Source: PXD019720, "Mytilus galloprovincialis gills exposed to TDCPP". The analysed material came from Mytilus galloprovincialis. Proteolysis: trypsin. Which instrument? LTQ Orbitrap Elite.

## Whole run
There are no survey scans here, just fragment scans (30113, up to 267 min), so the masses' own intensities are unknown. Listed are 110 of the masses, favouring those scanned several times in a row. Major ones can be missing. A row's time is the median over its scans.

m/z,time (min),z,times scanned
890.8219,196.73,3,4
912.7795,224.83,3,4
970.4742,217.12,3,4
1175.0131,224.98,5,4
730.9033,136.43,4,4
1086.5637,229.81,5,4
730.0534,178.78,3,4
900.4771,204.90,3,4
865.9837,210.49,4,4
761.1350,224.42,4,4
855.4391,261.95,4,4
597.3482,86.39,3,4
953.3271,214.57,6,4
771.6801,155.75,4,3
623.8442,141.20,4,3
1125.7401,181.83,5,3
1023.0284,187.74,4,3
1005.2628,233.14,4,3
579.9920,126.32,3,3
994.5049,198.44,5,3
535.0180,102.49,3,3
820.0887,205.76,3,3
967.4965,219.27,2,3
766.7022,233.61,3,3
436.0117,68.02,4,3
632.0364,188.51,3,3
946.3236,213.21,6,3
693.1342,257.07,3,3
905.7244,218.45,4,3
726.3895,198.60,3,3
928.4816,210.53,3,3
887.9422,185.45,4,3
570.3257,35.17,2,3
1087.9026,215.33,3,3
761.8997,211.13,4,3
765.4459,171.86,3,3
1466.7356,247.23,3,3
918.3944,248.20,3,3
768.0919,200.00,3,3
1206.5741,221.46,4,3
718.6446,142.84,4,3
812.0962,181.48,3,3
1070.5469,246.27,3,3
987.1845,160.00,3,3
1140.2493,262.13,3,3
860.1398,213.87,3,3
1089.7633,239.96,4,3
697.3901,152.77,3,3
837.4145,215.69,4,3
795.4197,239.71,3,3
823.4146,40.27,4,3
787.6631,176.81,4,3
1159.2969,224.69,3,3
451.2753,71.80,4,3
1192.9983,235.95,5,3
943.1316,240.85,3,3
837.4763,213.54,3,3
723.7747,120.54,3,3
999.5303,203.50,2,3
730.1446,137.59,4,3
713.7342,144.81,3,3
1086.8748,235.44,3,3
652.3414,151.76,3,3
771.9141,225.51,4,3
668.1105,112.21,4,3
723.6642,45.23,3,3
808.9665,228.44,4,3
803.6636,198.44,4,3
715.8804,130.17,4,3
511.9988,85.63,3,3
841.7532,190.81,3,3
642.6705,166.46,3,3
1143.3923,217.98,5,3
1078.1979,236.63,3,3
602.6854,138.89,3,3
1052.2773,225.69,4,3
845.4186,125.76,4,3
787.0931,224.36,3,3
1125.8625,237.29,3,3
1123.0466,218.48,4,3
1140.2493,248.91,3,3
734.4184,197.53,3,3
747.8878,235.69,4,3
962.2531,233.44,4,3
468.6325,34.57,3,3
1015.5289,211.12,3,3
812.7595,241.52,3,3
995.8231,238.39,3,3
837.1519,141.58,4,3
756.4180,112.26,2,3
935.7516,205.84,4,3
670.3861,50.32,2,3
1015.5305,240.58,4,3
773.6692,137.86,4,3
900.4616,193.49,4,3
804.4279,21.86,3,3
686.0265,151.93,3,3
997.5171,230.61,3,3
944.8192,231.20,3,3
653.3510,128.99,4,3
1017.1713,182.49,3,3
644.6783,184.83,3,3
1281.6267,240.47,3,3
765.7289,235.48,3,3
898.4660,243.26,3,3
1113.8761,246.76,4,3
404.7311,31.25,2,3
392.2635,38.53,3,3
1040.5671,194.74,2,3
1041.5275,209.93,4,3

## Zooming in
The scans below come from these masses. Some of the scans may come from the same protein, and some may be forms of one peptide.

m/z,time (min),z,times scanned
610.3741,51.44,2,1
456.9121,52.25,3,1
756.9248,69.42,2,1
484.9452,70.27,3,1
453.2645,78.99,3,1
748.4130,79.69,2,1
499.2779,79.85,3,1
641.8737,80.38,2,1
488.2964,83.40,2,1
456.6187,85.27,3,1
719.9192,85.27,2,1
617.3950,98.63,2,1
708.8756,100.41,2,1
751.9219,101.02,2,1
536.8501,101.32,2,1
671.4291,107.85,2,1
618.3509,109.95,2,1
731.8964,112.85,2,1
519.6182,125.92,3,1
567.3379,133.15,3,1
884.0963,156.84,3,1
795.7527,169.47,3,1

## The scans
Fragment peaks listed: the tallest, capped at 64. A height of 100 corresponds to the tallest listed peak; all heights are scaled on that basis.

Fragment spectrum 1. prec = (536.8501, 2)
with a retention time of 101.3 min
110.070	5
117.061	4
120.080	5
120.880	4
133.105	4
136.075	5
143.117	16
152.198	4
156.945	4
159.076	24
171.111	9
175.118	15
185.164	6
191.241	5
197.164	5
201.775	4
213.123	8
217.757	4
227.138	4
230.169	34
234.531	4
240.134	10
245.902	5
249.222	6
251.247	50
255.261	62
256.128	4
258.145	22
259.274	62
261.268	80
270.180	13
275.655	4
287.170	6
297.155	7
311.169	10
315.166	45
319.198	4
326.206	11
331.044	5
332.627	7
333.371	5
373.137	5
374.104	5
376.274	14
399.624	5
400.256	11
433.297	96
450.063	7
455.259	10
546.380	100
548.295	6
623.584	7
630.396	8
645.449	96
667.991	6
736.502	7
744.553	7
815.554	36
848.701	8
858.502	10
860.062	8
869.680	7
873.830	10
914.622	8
Peak labels: 376.274 y1 +K[+229.1629] | 433.297 y2 +G | 546.380 y3 +I | 645.449 y4 +V | 815.554 y6 +GI | 914.622 y7 +V | 159.076 b2 +SA | 258.145 b3 +V | 315.166 b4 +G | 240.134 b3-H2O | 297.155 b4-H2O | 287.170 a4 | 143.117 internal AV-CO | 171.111 internal AV | 270.180 internal VGI | 230.169 intact tag
Proposed sequence: SAVGIVIGK[+229.1629]
Conf.: 0.99
From: Far upstream element-binding protein (MGAL_10B027877, A0A8B6FWW3)

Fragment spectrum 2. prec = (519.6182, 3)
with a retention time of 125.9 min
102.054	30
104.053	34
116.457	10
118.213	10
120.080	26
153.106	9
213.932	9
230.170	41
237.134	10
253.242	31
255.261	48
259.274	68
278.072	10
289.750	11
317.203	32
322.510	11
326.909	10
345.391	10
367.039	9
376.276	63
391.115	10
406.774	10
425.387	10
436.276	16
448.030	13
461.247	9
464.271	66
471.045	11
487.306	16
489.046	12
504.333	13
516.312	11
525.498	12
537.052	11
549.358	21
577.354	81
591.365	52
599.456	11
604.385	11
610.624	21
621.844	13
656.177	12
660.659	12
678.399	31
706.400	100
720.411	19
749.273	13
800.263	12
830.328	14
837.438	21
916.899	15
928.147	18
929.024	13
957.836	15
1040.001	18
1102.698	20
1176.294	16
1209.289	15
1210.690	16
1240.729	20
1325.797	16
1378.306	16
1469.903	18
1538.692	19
Peak labels: 376.276 y1 +K[+229.1629] | 504.333 y2 +Q | 591.365 y3 +S | 720.411 y4 +E | 317.203 b1 +[+229.1629]-S | 464.271 b2 +F | 577.354 b3 +L | 706.400 b4 +E | 837.438 b5 +M | 487.306 y2-NH3 | 436.276 a2 | 549.358 a3 | 678.399 a4 | 102.054 imm E | 104.053 imm M | 120.080 imm F | 230.170 intact tag
Proposed sequence: [+229.1629]-SFLEMESQK[+229.1629]
Conf.: 0.99
From: Mitochondrial import inner membrane translocase subunit (MGAL_10B077171, A0A8B6G0I9)

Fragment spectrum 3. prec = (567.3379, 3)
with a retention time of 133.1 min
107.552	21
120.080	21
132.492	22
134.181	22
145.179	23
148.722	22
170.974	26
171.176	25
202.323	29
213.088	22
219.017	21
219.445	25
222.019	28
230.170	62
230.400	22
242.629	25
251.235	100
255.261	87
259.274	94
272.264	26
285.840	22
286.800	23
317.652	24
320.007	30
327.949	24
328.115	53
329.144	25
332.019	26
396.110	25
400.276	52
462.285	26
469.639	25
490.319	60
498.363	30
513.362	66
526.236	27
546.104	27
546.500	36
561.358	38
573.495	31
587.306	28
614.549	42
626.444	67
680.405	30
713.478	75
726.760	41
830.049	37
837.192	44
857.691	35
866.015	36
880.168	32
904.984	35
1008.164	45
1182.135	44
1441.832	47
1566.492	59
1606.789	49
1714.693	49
Peak labels: 490.319 y2 +NK[+229.1629] | 561.358 y3 +A | 400.276 b2 +[+229.1629]-AV | 513.362 b3 +L | 626.444 b4 +L | 713.478 b5 +S | 230.170 intact tag
Proposed sequence: [+229.1629]-AVLLSPDDVANK[+229.1629]
Conf.: 0.99
From: Ubiquitin carboxyl-terminal hydrolase 9/24 (MGAL_10B029378, A0A8B6BZS0)

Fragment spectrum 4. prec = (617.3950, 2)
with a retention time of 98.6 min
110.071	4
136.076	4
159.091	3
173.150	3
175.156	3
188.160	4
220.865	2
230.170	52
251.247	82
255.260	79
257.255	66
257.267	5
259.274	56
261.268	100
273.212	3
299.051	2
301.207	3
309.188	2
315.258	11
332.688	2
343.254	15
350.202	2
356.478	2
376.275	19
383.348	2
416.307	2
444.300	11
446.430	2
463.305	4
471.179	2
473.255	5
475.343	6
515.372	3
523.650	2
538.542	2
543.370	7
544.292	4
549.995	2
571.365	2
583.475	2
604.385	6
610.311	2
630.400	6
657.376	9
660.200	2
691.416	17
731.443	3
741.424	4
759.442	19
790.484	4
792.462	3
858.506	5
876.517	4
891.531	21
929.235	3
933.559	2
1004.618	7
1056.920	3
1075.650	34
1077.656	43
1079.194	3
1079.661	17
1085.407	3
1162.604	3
Peak labels: 376.275 y1 +K[+229.1629] | 475.343 y2 +V | 604.385 y3 +E | 691.416 y4 +S | 790.484 y5 +V | 891.531 y6 +T | 343.254 b1 +[+229.1629]-I | 444.300 b2 +T | 543.370 b3 +V | 630.400 b4 +S | 759.442 b5 +E | 858.506 b6 +V | 741.424 b5-H2O | 315.258 a1 | 416.307 a2 | 515.372 a3 | 731.443 a5 | 230.170 intact tag
Proposed sequence: [+229.1629]-ITVSEVK[+229.1629]
Conf.: 0.90
Could also be: [+229.1629]-LTVSEVK[+229.1629] (prob. 0.05)
From: Transcriptional repressor p66 coiled-coil MBD2-interaction domain-containing protein (MGAL_10B093182, A0A8B6DHK7)

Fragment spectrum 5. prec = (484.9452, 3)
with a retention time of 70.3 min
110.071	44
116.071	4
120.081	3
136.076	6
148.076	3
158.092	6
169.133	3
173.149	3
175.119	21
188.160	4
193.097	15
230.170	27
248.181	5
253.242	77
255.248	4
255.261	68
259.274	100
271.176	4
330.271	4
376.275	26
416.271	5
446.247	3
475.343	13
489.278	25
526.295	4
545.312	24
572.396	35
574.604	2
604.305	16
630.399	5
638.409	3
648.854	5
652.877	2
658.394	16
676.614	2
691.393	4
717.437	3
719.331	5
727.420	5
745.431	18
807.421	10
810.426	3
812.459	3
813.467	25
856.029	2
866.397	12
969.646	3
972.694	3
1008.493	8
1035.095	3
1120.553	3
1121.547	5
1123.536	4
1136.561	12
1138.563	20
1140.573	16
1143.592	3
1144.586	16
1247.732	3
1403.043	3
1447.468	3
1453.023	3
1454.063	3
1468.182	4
Peak labels: 175.119 y1 +R | 489.278 y4 +SNL | 604.305 y5 +D | 719.331 y6 +D | 866.397 y7 +F | 526.295 b5++ | 158.092 y1-NH3 | 271.176 y2-NH3 | 120.081 imm F | 230.170 intact tag
Proposed sequence: [+229.1629]-K[+229.1629]FDDSNLR
Conf.: 0.90
From: Uncharacterized protein (MGAL_10B026612, A0A8B6GEI5)

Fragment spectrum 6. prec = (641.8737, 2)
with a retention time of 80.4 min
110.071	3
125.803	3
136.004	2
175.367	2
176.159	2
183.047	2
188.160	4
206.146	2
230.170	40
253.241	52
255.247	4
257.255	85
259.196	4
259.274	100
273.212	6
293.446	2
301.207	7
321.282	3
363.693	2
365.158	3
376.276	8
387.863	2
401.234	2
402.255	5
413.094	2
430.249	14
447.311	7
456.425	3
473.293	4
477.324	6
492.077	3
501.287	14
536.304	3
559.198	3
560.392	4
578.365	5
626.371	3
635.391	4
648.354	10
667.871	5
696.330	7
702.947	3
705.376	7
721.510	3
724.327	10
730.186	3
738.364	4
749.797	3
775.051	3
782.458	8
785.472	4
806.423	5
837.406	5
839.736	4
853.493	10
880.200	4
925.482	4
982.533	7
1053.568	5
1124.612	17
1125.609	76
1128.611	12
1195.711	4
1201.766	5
Peak labels: 376.276 y1 +K[+229.1629] | 477.324 y2 +T | 578.365 y3 +T | 635.391 y4 +G | 782.458 y5 +F | 853.493 y6 +A | 982.533 y7 +E | 301.207 b1 +[+229.1629]-A | 430.249 b2 +E | 501.287 b3 +A | 648.354 b4 +F | 705.376 b5 +G | 806.423 b6 +T | 273.212 a1 | 402.255 a2 | 473.293 a3 | 230.170 intact tag
Proposed sequence: [+229.1629]-AEAFGTTK[+229.1629]
Conf.: 0.99
From: Uncharacterized protein (MGAL_10B026612, A0A8B6GEI5)

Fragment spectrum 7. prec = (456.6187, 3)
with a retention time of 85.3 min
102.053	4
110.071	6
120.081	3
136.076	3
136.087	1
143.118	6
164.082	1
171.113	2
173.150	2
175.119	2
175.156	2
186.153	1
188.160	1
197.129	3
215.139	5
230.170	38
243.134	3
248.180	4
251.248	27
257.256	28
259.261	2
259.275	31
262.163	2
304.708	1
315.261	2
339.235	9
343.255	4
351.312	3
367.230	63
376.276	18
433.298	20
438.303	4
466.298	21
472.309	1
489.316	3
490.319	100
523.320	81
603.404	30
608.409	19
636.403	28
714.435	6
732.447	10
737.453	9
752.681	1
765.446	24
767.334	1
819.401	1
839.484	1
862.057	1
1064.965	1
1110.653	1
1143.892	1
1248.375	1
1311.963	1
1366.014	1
Peak labels: 376.276 y1 +K[+229.1629] | 433.298 y2 +G | 490.319 y3 +G | 603.404 y4 +L | 732.447 y5 +E | 367.230 b1 +[+229.1629]-H | 466.298 b2 +V | 523.320 b3 +G | 262.163 b3++ | 636.403 b4 +L | 765.446 b5 +E | 472.309 y3-H2O | 714.435 y5-H2O | 339.235 a1 | 438.303 a2 | 608.409 a4 | 737.453 a5 | 143.118 internal GL-CO | 171.113 internal GL | 215.139 internal LE-CO | 243.134 internal LE | 110.071 imm H | 230.170 intact tag
Proposed sequence: [+229.1629]-HVGLELGGK[+229.1629]
Conf.: 0.99
From: Aldehyde dehydrogenase family 9 member A1 (MGAL_10B043331, A0A8B6HMG6)

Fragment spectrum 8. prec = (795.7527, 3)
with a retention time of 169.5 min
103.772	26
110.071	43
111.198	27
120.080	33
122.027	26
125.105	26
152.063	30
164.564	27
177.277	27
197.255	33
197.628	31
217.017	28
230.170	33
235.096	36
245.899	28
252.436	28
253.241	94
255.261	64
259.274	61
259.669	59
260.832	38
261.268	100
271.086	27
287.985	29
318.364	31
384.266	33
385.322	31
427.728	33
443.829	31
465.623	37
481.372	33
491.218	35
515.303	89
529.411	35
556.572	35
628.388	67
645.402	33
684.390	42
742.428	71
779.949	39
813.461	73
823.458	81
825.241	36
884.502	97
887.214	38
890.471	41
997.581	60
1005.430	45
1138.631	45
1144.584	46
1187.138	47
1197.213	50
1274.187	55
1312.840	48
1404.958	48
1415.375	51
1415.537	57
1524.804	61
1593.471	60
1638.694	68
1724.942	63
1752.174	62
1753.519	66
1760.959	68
Peak labels: 823.458 y7 | 1144.584 y10 +GYT | 515.303 b3 +[+229.1629]-GLD | 628.388 b4 +I | 742.428 b5 +N | 813.461 b6 +A | 884.502 b7 +A | 997.581 b8 +L | 110.071 imm H | 230.170 intact tag
Proposed sequence: [+229.1629]-GLDINAALEDGYTPMHLAVR
Conf.: 0.90
From: Novel STAND NTPase 3 domain-containing protein (MGAL_10B011578, A0A8B6DXU5)

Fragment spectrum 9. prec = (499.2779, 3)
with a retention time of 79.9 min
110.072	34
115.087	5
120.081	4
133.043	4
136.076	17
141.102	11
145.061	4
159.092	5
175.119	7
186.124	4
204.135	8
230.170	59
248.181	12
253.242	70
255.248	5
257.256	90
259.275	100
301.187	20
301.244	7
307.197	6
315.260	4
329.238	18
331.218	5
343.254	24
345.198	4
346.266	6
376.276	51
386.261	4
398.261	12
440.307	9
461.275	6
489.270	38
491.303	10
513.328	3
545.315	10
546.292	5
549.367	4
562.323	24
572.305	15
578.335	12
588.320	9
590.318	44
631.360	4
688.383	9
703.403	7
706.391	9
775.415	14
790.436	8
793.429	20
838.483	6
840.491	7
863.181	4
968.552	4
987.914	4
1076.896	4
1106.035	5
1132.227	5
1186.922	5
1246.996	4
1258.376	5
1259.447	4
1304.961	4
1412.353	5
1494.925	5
Peak labels: 376.276 y1 +K[+229.1629] | 491.303 y2 +D | 578.335 y3 +S | 706.391 y5 +GA | 793.429 y6 +S | 329.238 b1 +[+229.1629]-V | 489.270 b2 +C[+57.0215] | 590.318 b3 +T | 703.403 b4 +I | 790.436 b5 +S | 631.360 y4-H2O | 688.383 y5-H2O | 775.415 y6-H2O | 572.305 b3-H2O | 301.244 a1 | 461.275 a2 | 562.323 a3 | 133.043 imm C(cam) | 230.170 intact tag
Proposed sequence: [+229.1629]-VC[+57.0215]TISGASDK[+229.1629]
Conf.: 0.99
From: Far upstream element-binding protein (MGAL_10B027877, A0A8B6FWW3)

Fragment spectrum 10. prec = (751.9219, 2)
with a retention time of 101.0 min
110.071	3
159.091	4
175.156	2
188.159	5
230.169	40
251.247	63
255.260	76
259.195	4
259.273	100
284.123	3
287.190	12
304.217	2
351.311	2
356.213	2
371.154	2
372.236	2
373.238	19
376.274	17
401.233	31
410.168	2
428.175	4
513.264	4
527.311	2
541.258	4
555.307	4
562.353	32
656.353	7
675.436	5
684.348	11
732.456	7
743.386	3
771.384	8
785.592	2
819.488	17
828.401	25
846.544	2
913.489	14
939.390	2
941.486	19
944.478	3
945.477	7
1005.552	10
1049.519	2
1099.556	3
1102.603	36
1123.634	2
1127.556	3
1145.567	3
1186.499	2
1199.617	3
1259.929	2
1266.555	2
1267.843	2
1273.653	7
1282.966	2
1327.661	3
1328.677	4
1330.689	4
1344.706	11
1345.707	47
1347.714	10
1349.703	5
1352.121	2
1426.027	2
Peak labels: 376.274 y1 +K[+229.1629] | 562.353 y2 +W | 675.436 y3 +I | 732.456 y4 +G | 819.488 y5 +S | 1005.552 y7 +GE | 1102.603 y8 +P | 287.190 b1 +[+229.1629]-G | 401.233 b2 +N | 555.307 b4 +PG | 684.348 b5 +E | 771.384 b6 +S | 828.401 b7 +G | 941.486 b8 +I | 1127.556 b9 +W | 1199.617 y9-NH3 | 259.195 a1 | 373.238 a2 | 527.311 a4 | 656.353 a5 | 743.386 a6 | 913.489 a8 | 284.123 internal PGE | 371.154 internal PGES | 428.175 internal PGESG | 541.258 internal PGESGI | 159.091 imm W | 230.169 intact tag
Proposed sequence: [+229.1629]-GNPGESGIWK[+229.1629]
Conf.: 0.99
From: Uncharacterized protein (MGAL_10B026612, A0A8B6GEI5)

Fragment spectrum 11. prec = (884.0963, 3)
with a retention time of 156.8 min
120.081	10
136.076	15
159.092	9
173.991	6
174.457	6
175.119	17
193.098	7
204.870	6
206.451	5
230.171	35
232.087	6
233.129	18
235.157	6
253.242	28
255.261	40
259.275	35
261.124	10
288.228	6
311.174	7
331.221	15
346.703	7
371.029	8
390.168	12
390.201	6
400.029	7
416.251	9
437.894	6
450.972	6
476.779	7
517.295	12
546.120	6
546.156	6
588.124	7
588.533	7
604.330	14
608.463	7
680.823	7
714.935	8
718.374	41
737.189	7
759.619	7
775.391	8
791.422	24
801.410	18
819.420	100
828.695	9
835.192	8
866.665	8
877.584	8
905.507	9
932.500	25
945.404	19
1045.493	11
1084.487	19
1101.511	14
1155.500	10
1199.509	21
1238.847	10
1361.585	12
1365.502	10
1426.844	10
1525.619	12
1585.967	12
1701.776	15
Peak labels: 175.119 y1 +R | 331.221 y2 +R | 1101.511 y9 | 416.251 b1 +[+229.1629]-W | 517.295 b2 +T | 604.330 b3 +S | 718.374 b4 +N | 819.420 b5 +T | 932.500 b6 +I | 1084.487 y9-NH3 | 1199.509 y10-NH3 | 801.410 b5-H2O | 791.422 a5 | 233.129 internal PY-CO | 261.124 internal PY | 390.168 internal PYE | 120.081 imm F | 136.076 imm Y | 159.092 imm W | 230.171 intact tag
Proposed sequence: [+229.1629]-WTSNTIPYEIN[+0.9840]GYFSSNDRR
Conf.: 0.90
From: Metalloendopeptidase (MGAL_10B004152, A0A8B6E575)

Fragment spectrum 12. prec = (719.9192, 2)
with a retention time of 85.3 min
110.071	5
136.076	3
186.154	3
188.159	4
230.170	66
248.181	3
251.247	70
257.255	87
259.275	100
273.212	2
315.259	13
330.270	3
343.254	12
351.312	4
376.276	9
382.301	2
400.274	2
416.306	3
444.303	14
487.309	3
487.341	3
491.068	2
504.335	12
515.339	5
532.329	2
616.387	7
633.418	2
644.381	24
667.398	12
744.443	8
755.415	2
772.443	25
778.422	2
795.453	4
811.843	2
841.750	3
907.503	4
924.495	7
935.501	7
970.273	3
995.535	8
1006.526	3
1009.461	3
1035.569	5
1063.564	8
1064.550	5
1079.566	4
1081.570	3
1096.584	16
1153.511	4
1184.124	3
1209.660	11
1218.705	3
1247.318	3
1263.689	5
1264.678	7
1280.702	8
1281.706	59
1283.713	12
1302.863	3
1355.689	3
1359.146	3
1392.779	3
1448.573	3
Peak labels: 376.276 y1 +K[+229.1629] | 504.335 y2 +Q | 667.398 y3 +Y | 795.453 y4 +Q | 924.495 y5 +E | 995.535 y6 +A | 1096.584 y7 +T | 343.254 b1 +[+229.1629]-L | 444.303 b2 +T | 515.339 b3 +A | 644.381 b4 +E | 772.443 b5 +Q | 935.501 b6 +Y | 1063.564 b7 +Q | 487.309 y2-NH3 | 1079.566 y7-NH3 | 755.415 b5-NH3 | 315.259 a1 | 416.306 a2 | 487.341 a3 | 616.387 a4 | 744.443 a5 | 907.503 a6 | 1035.569 a7 | 136.076 imm Y | 230.170 intact tag
Proposed sequence: [+229.1629]-LTAEQYQK[+229.1629]
Conf.: 0.99
From: Vacuolar protein sorting-associated protein VTA1 (MGAL_10B087172, A0A8B6E371)

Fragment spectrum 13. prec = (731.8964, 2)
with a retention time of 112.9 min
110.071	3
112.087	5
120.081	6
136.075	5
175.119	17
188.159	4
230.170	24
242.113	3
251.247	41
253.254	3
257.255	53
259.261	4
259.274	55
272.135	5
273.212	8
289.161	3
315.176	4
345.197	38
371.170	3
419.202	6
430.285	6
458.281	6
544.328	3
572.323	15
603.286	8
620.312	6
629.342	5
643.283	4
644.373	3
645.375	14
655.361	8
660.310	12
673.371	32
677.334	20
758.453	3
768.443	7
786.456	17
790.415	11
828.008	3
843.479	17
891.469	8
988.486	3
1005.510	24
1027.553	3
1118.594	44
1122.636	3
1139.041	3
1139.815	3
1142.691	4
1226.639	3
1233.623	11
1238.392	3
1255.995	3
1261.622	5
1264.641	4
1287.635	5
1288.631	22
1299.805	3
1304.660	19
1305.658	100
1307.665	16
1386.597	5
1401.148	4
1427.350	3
Peak labels: 175.119 y1 +R | 289.161 y2 +N | 620.312 y5 +PSF | 677.334 y6 +G | 790.415 y7 +I | 891.469 y8 +T | 1005.510 y9 +N | 1118.594 y10 +I | 345.197 b1 +[+229.1629]-D | 458.281 b2 +I | 572.323 b3 +N | 673.371 b4 +T | 786.456 b5 +I | 843.479 b6 +G | 1027.553 b8 +PS | 272.135 y2-NH3 | 419.202 y3-NH3 | 603.286 y5-NH3 | 660.310 y6-NH3 | 988.486 y9-NH3 | 655.361 b4-H2O | 768.443 b5-H2O | 430.285 a2 | 544.328 a3 | 645.375 a4 | 242.113 internal GPS | 112.087 imm R-NH3 | 120.081 imm F | 230.170 intact tag
Proposed sequence: [+229.1629]-DINTIGPSFNR
Conf.: 0.99
From: Uncharacterized protein (MGAL_10B019303, A0A8B6C9C6)

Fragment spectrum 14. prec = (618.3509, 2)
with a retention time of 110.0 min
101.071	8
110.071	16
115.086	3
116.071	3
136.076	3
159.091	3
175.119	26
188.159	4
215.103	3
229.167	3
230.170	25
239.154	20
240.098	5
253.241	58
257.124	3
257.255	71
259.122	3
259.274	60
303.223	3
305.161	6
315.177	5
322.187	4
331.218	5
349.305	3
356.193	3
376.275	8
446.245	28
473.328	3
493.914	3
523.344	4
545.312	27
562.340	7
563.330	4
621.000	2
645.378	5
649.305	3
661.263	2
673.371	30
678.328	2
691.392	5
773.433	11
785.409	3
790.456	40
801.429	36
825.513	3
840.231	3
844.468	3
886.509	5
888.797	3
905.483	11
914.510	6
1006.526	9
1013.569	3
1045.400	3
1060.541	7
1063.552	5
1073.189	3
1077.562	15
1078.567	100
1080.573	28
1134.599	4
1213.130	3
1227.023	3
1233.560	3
Peak labels: 175.119 y1 +R | 322.187 y2 +F | 563.330 y4 +QI | 691.392 y5 +Q | 790.456 y6 +V | 905.483 y7 +D | 331.218 b1 +[+229.1629]-T | 446.245 b2 +D | 545.312 b3 +V | 673.371 b4 +Q | 801.429 b5 +Q | 914.510 b6 +I | 305.161 y2-NH3 | 773.433 y6-NH3 | 303.223 a1 | 645.378 a4 | 356.193 internal VQQ | 101.071 imm Q | 230.170 intact tag
Proposed sequence: [+229.1629]-TDVQQIFR
Conf.: 0.99
From: RNA helicase (MGAL_10B028600, A0A8B6HFM6)

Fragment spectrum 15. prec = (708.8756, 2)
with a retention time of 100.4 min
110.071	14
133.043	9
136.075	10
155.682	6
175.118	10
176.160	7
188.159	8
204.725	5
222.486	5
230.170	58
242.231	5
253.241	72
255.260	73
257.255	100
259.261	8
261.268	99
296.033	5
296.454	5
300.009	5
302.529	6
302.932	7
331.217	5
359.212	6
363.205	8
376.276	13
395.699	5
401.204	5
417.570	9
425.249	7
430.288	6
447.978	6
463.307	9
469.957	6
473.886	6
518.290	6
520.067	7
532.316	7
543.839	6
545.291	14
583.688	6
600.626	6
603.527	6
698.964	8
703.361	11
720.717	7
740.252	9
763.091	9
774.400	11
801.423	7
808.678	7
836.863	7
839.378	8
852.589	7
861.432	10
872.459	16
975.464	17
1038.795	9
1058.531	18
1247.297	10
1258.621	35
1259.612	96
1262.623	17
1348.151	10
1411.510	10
Peak labels: 175.118 y1 +R | 801.423 y8 | 872.459 y9 +A | 1058.531 y10 +W | 359.212 b1 +[+229.1629]-E | 545.291 b2 +W | 703.361 b4 +AS | 774.400 b5 +A | 861.432 b6 +S | 975.464 b7 +N | 425.249 y4-NH3 | 331.217 a1 | 230.170 intact tag
Proposed sequence: [+229.1629]-EWASASNPIGR
Conf.: 0.90
From: Glycoside hydrolase family 38 N-terminal domain-containing protein (MGAL_10B019264, A0A8B6DJW8)

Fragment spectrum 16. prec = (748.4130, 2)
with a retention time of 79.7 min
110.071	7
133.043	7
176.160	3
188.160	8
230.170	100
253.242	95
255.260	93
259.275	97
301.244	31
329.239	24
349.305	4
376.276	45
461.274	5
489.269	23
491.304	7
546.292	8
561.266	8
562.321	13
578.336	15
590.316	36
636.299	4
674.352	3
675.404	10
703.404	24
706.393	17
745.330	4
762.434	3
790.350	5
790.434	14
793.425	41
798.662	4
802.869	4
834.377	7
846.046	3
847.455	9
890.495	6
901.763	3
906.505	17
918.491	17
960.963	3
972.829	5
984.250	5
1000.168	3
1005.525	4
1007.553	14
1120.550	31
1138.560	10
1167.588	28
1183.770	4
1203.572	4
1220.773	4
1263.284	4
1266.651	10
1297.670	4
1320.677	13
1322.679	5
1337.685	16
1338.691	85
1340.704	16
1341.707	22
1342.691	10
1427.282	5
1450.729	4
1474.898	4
The same neutral mass as scan 9, at another charge and at about the same time. Shared peaks include scan 9's b3, b4, b5, y1, y2, y3, y5 and y6.
Peak labels: 376.276 y1 +K[+229.1629] | 491.304 y2 +D | 578.336 y3 +S | 706.393 y5 +GA | 793.425 y6 +S | 906.505 y7 +I | 1007.553 y8 +T | 1167.588 y9 +C[+57.0215] | 329.239 b1 +[+229.1629]-V | 489.269 b2 +C[+57.0215] | 590.316 b3 +T | 703.404 b4 +I | 790.434 b5 +S | 847.455 b6 +G | 918.491 b7 +A | 1005.525 b8 +S | 1120.550 b9 +D | 301.244 a1 | 461.274 a2 | 562.321 a3 | 675.404 a4 | 762.434 a5 | 890.495 a7 | 133.043 imm C(cam) | 230.170 intact tag
Proposed sequence: [+229.1629]-VC[+57.0215]TISGASDK[+229.1629]
Conf.: 0.99
From: Far upstream element-binding protein (MGAL_10B027877, A0A8B6FWW3)

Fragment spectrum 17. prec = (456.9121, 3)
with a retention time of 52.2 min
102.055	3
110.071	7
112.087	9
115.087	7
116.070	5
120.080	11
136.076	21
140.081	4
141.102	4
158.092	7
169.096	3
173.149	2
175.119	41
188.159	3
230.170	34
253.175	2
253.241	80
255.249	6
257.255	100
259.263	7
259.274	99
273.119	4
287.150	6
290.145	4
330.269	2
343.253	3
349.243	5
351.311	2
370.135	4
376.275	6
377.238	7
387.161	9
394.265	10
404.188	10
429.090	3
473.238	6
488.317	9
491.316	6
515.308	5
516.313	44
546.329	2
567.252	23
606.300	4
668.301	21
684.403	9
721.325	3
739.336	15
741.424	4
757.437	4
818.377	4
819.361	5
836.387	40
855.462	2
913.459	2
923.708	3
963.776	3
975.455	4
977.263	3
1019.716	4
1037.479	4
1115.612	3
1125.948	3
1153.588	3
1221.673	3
Peak labels: 175.119 y1 +R | 290.145 y2 +D | 404.188 y3 +N | 567.252 y4 +Y | 668.301 y5 +T | 739.336 y6 +A | 836.387 y7 +P | 377.238 b1 +[+229.1629]-F | 158.092 y1-NH3 | 273.119 y2-NH3 | 387.161 y3-NH3 | 721.325 y6-H2O | 818.377 y7-H2O | 819.361 y7-NH3 | 975.455 y8-NH3 | 516.313 b2-NH3 | 684.403 b4-NH3 | 349.243 a1 | 112.087 imm R-NH3 | 120.080 imm F | 136.076 imm Y | 230.170 intact tag
Proposed sequence: [+229.1629]-FRPATYNDR
Conf.: 0.99
From: Metalloendopeptidase (MGAL_10B004152, A0A8B6E575)

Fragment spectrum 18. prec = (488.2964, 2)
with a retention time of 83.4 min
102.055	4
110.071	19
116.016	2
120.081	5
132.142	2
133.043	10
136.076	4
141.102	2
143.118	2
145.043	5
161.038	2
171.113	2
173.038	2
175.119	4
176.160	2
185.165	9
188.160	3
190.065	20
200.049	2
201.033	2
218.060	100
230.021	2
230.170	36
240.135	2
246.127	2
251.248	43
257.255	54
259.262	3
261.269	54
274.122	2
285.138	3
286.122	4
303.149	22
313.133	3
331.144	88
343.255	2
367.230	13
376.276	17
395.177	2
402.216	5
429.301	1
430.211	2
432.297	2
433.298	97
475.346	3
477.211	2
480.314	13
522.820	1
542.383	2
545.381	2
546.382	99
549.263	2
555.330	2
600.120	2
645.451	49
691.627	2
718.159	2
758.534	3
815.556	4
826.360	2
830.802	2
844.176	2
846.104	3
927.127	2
Peak labels: 376.276 y1 +K[+229.1629] | 433.298 y2 +G | 546.382 y3 +I | 645.451 y4 +V | 758.534 y5 +L | 815.556 y6 +G | 218.060 b2 +C[+57.0215]G | 331.144 b3 +L | 430.211 b4 +V | 200.049 b2-H2O | 313.133 b3-H2O | 133.043 a1 | 190.065 a2 | 303.149 a3 | 402.216 a4 | 143.118 internal GL-CO | 171.113 internal GL | 230.170 intact tag
Proposed sequence: C[+57.0215]GLVIGK[+229.1629]
Conf.: 0.99
From: Far upstream element-binding protein (MGAL_10B027877, A0A8B6FWW3)

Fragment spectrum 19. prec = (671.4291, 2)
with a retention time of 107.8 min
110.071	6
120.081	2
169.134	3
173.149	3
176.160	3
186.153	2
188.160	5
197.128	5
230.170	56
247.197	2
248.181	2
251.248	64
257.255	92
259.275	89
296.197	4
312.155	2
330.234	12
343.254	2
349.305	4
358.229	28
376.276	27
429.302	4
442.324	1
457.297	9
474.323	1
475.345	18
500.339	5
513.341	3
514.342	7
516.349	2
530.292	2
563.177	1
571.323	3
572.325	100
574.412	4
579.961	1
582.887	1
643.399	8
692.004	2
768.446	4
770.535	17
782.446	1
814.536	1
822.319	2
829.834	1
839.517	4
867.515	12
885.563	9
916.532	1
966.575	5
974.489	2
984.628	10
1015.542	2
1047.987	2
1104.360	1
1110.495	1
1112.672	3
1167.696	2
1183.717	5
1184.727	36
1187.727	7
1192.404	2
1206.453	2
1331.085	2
Peak labels: 376.276 y1 +K[+229.1629] | 475.345 y2 +V | 574.412 y3 +V | 770.535 y5 +VP | 885.563 y6 +D | 984.628 y7 +V | 358.229 b1 +[+229.1629]-Q | 457.297 b2 +V | 572.325 b3 +D | 768.446 b5 +VP | 867.515 b6 +V | 966.575 b7 +V | 330.234 a1 | 429.302 a2 | 839.517 a6 | 296.197 internal VPV | 312.155 internal DVP | 230.170 intact tag
Proposed sequence: [+229.1629]-QVDVPVVK[+229.1629]
Conf.: 0.99
From: Uncharacterized protein (MGAL_10B019303, A0A8B6C9C6)

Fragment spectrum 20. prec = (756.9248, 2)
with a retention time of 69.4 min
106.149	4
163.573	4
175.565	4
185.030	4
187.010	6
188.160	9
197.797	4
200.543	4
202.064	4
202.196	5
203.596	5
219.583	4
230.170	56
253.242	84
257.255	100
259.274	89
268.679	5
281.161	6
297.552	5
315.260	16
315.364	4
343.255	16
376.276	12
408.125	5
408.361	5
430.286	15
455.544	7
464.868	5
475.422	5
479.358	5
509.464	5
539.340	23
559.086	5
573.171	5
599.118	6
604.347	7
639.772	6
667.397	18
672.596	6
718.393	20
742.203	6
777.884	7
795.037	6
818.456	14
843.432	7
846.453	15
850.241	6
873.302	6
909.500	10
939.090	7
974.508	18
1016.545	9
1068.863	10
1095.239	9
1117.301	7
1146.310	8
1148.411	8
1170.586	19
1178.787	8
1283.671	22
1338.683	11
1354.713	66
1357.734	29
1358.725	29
Peak labels: 376.276 y1 +K[+229.1629] | 539.340 y2 +Y | 667.397 y3 +Q | 909.500 y5 +NQ | 1170.586 y8 +SSS | 343.255 b1 +[+229.1629]-L | 430.286 b2 +S | 604.347 b4 +SS | 718.393 b5 +N | 846.453 b6 +Q | 974.508 b7 +Q | 315.260 a1 | 818.456 a6 | 230.170 intact tag
Proposed sequence: [+229.1629]-LSSSNQQYK[+229.1629]
Conf.: 0.99
From: Golgi integral membrane protein 4 (MGAL_10B053528, A0A8B6G398)

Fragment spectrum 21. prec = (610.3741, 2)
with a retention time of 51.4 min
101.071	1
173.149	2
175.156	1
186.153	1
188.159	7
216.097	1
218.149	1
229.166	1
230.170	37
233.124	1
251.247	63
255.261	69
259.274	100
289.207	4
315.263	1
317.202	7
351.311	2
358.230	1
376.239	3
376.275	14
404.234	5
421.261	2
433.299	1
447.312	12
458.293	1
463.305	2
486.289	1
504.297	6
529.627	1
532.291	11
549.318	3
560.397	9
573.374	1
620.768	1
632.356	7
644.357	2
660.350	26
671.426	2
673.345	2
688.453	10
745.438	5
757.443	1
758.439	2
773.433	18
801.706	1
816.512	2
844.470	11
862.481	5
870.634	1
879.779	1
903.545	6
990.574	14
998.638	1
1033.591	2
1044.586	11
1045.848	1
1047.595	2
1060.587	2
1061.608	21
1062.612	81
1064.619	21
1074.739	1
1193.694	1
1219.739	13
Peak labels: 376.275 y1 +K[+229.1629] | 447.312 y2 +A | 560.397 y3 +L | 688.453 y4 +Q | 816.512 y5 +Q | 903.545 y6 +S | 317.202 b1 +[+229.1629]-S | 404.234 b2 +S | 532.291 b3 +Q | 660.350 b4 +Q | 773.433 b5 +L | 844.470 b6 +A | 671.426 y4-NH3 | 289.207 a1 | 376.239 a2 | 504.297 a3 | 632.356 a4 | 745.438 a5 | 1219.739 parent | 101.071 imm Q | 230.170 intact tag
Proposed sequence: [+229.1629]-SSQQLAK[+229.1629]
Conf.: 0.95
From: Uncharacterized protein (MGAL_10B026612, A0A8B6GEI5)

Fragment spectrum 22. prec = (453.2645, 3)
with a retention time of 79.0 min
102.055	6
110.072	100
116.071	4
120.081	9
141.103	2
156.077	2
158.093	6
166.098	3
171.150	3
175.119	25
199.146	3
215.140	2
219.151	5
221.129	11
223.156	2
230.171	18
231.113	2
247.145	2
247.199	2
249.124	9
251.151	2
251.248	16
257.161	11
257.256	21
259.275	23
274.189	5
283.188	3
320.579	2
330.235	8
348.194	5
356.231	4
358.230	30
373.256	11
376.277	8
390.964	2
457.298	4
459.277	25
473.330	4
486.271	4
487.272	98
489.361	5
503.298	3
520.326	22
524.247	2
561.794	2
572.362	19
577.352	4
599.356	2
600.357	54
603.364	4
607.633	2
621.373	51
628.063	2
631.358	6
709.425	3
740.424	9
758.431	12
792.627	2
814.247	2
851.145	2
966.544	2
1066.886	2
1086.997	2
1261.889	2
Peak labels: 175.119 y1 +R | 274.189 y2 +V | 373.256 y3 +V | 520.326 y4 +F | 621.373 y5 +T | 758.431 y6 +H | 358.230 b1 +[+229.1629]-Q | 487.272 b2 +E | 600.357 b3 +L | 158.093 y1-NH3 | 257.161 y2-NH3 | 356.231 y3-NH3 | 503.298 y4-NH3 | 603.364 y5-H2O | 740.424 y6-H2O | 330.235 a1 | 459.277 a2 | 572.362 a3 | 171.150 internal VV-CO | 199.146 internal VV | 219.151 internal FV-CO | 221.129 internal TF-CO | 223.156 internal LH-CO | 231.113 internal TF-H2O | 247.145 internal FV | 249.124 internal TF | 251.151 internal LH | 348.194 internal TFV | 102.055 imm E | 110.072 imm H | 120.081 imm F | 230.171 intact tag
Proposed sequence: [+229.1629]-QELHTFVVR
Conf.: 0.99
From: Malate dehydrogenase (MGAL_10B027421, A0A8B6GUL8)

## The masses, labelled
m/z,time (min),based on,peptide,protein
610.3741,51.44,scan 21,[+229.1629]-SSQQLAK[+229.1629],Uncharacterized protein (A0A8B6GEI5)
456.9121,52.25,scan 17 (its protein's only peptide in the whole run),[+229.1629]-FRPATYNDR,Metalloendopeptidase (A0A8B6E575) (rests on one peptide)
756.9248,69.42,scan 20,[+229.1629]-LSSSNQQYK[+229.1629],Golgi integral membrane protein 4 (A0A8B6G398)
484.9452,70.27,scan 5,[+229.1629]-K[+229.1629]FDDSNLR,Uncharacterized protein (A0A8B6GEI5)
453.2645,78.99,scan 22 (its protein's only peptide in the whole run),[+229.1629]-QELHTFVVR,Malate dehydrogenase (A0A8B6GUL8) (rests on one peptide)
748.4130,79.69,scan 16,[+229.1629]-VC[+57.0215]TISGASDK[+229.1629],Far upstream element-binding protein (A0A8B6FWW3)
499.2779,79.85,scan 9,[+229.1629]-VC[+57.0215]TISGASDK[+229.1629],Far upstream element-binding protein (A0A8B6FWW3)
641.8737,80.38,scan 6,[+229.1629]-AEAFGTTK[+229.1629],Uncharacterized protein (A0A8B6GEI5)
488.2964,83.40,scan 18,C[+57.0215]GLVIGK[+229.1629],Far upstream element-binding protein (A0A8B6FWW3)
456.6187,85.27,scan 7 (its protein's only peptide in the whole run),[+229.1629]-HVGLELGGK[+229.1629],Aldehyde dehydrogenase family 9 member A1 (A0A8B6HMG6) (rests on one peptide)
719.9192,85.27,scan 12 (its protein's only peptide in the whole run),[+229.1629]-LTAEQYQK[+229.1629],Vacuolar protein sorting-associated protein VTA1 (A0A8B6E371) (rests on one peptide)
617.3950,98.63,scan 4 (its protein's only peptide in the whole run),[+229.1629]-ITVSEVK[+229.1629],Transcriptional repressor p66 coiled-coil MBD2-interaction domain-containing protein (A0A8B6DHK7) (rests on one peptide)
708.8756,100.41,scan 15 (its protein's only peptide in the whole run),[+229.1629]-EWASASNPIGR,Glycoside hydrolase family 38 N-terminal domain-containing protein (A0A8B6DJW8) (rests on one peptide)
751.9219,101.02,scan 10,[+229.1629]-GNPGESGIWK[+229.1629],Uncharacterized protein (A0A8B6GEI5)
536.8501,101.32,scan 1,SAVGIVIGK[+229.1629],Far upstream element-binding protein (A0A8B6FWW3)
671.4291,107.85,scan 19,[+229.1629]-QVDVPVVK[+229.1629],Uncharacterized protein (A0A8B6C9C6)
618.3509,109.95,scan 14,[+229.1629]-TDVQQIFR,RNA helicase (A0A8B6HFM6)
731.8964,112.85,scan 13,[+229.1629]-DINTIGPSFNR,Uncharacterized protein (A0A8B6C9C6)
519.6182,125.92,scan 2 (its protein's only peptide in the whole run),[+229.1629]-SFLEMESQK[+229.1629],Mitochondrial import inner membrane translocase subunit (A0A8B6G0I9) (rests on one peptide)
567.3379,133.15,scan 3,[+229.1629]-AVLLSPDDVANK[+229.1629],Ubiquitin carboxyl-terminal hydrolase 9/24 (A0A8B6BZS0)
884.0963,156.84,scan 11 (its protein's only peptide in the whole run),[+229.1629]-WTSNTIPYEIN[+0.9840]GYFSSNDRR,Metalloendopeptidase (A0A8B6E575) (rests on one peptide)
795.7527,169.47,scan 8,[+229.1629]-GLDINAALEDGYTPMHLAVR,Novel STAND NTPase 3 domain-containing protein (A0A8B6DXU5)

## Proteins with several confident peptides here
- Scans 1, 9, 16 and 18: 3 peptides of Far upstream element-binding protein (MGAL_10B027877, A0A8B6FWW3). These scans cover residues 310-318, 347-356 and 433-439 of its 727 residues.
- Scans 5, 6, 10 and 21: 4 peptides of Uncharacterized protein (MGAL_10B026612, A0A8B6GEI5). These scans cover residues 43-49, 147-162 and 393-402 of its 449 residues.
- Scans 11 and 17: 2 peptides of Metalloendopeptidase (MGAL_10B004152, A0A8B6E575). These scans cover residues 92-111 and 128-136 of its 291 residues.
- Scans 13 and 19: 2 peptides of Uncharacterized protein (MGAL_10B019303, A0A8B6C9C6). These scans cover residues 115-125 and 244-251 of its 602 residues.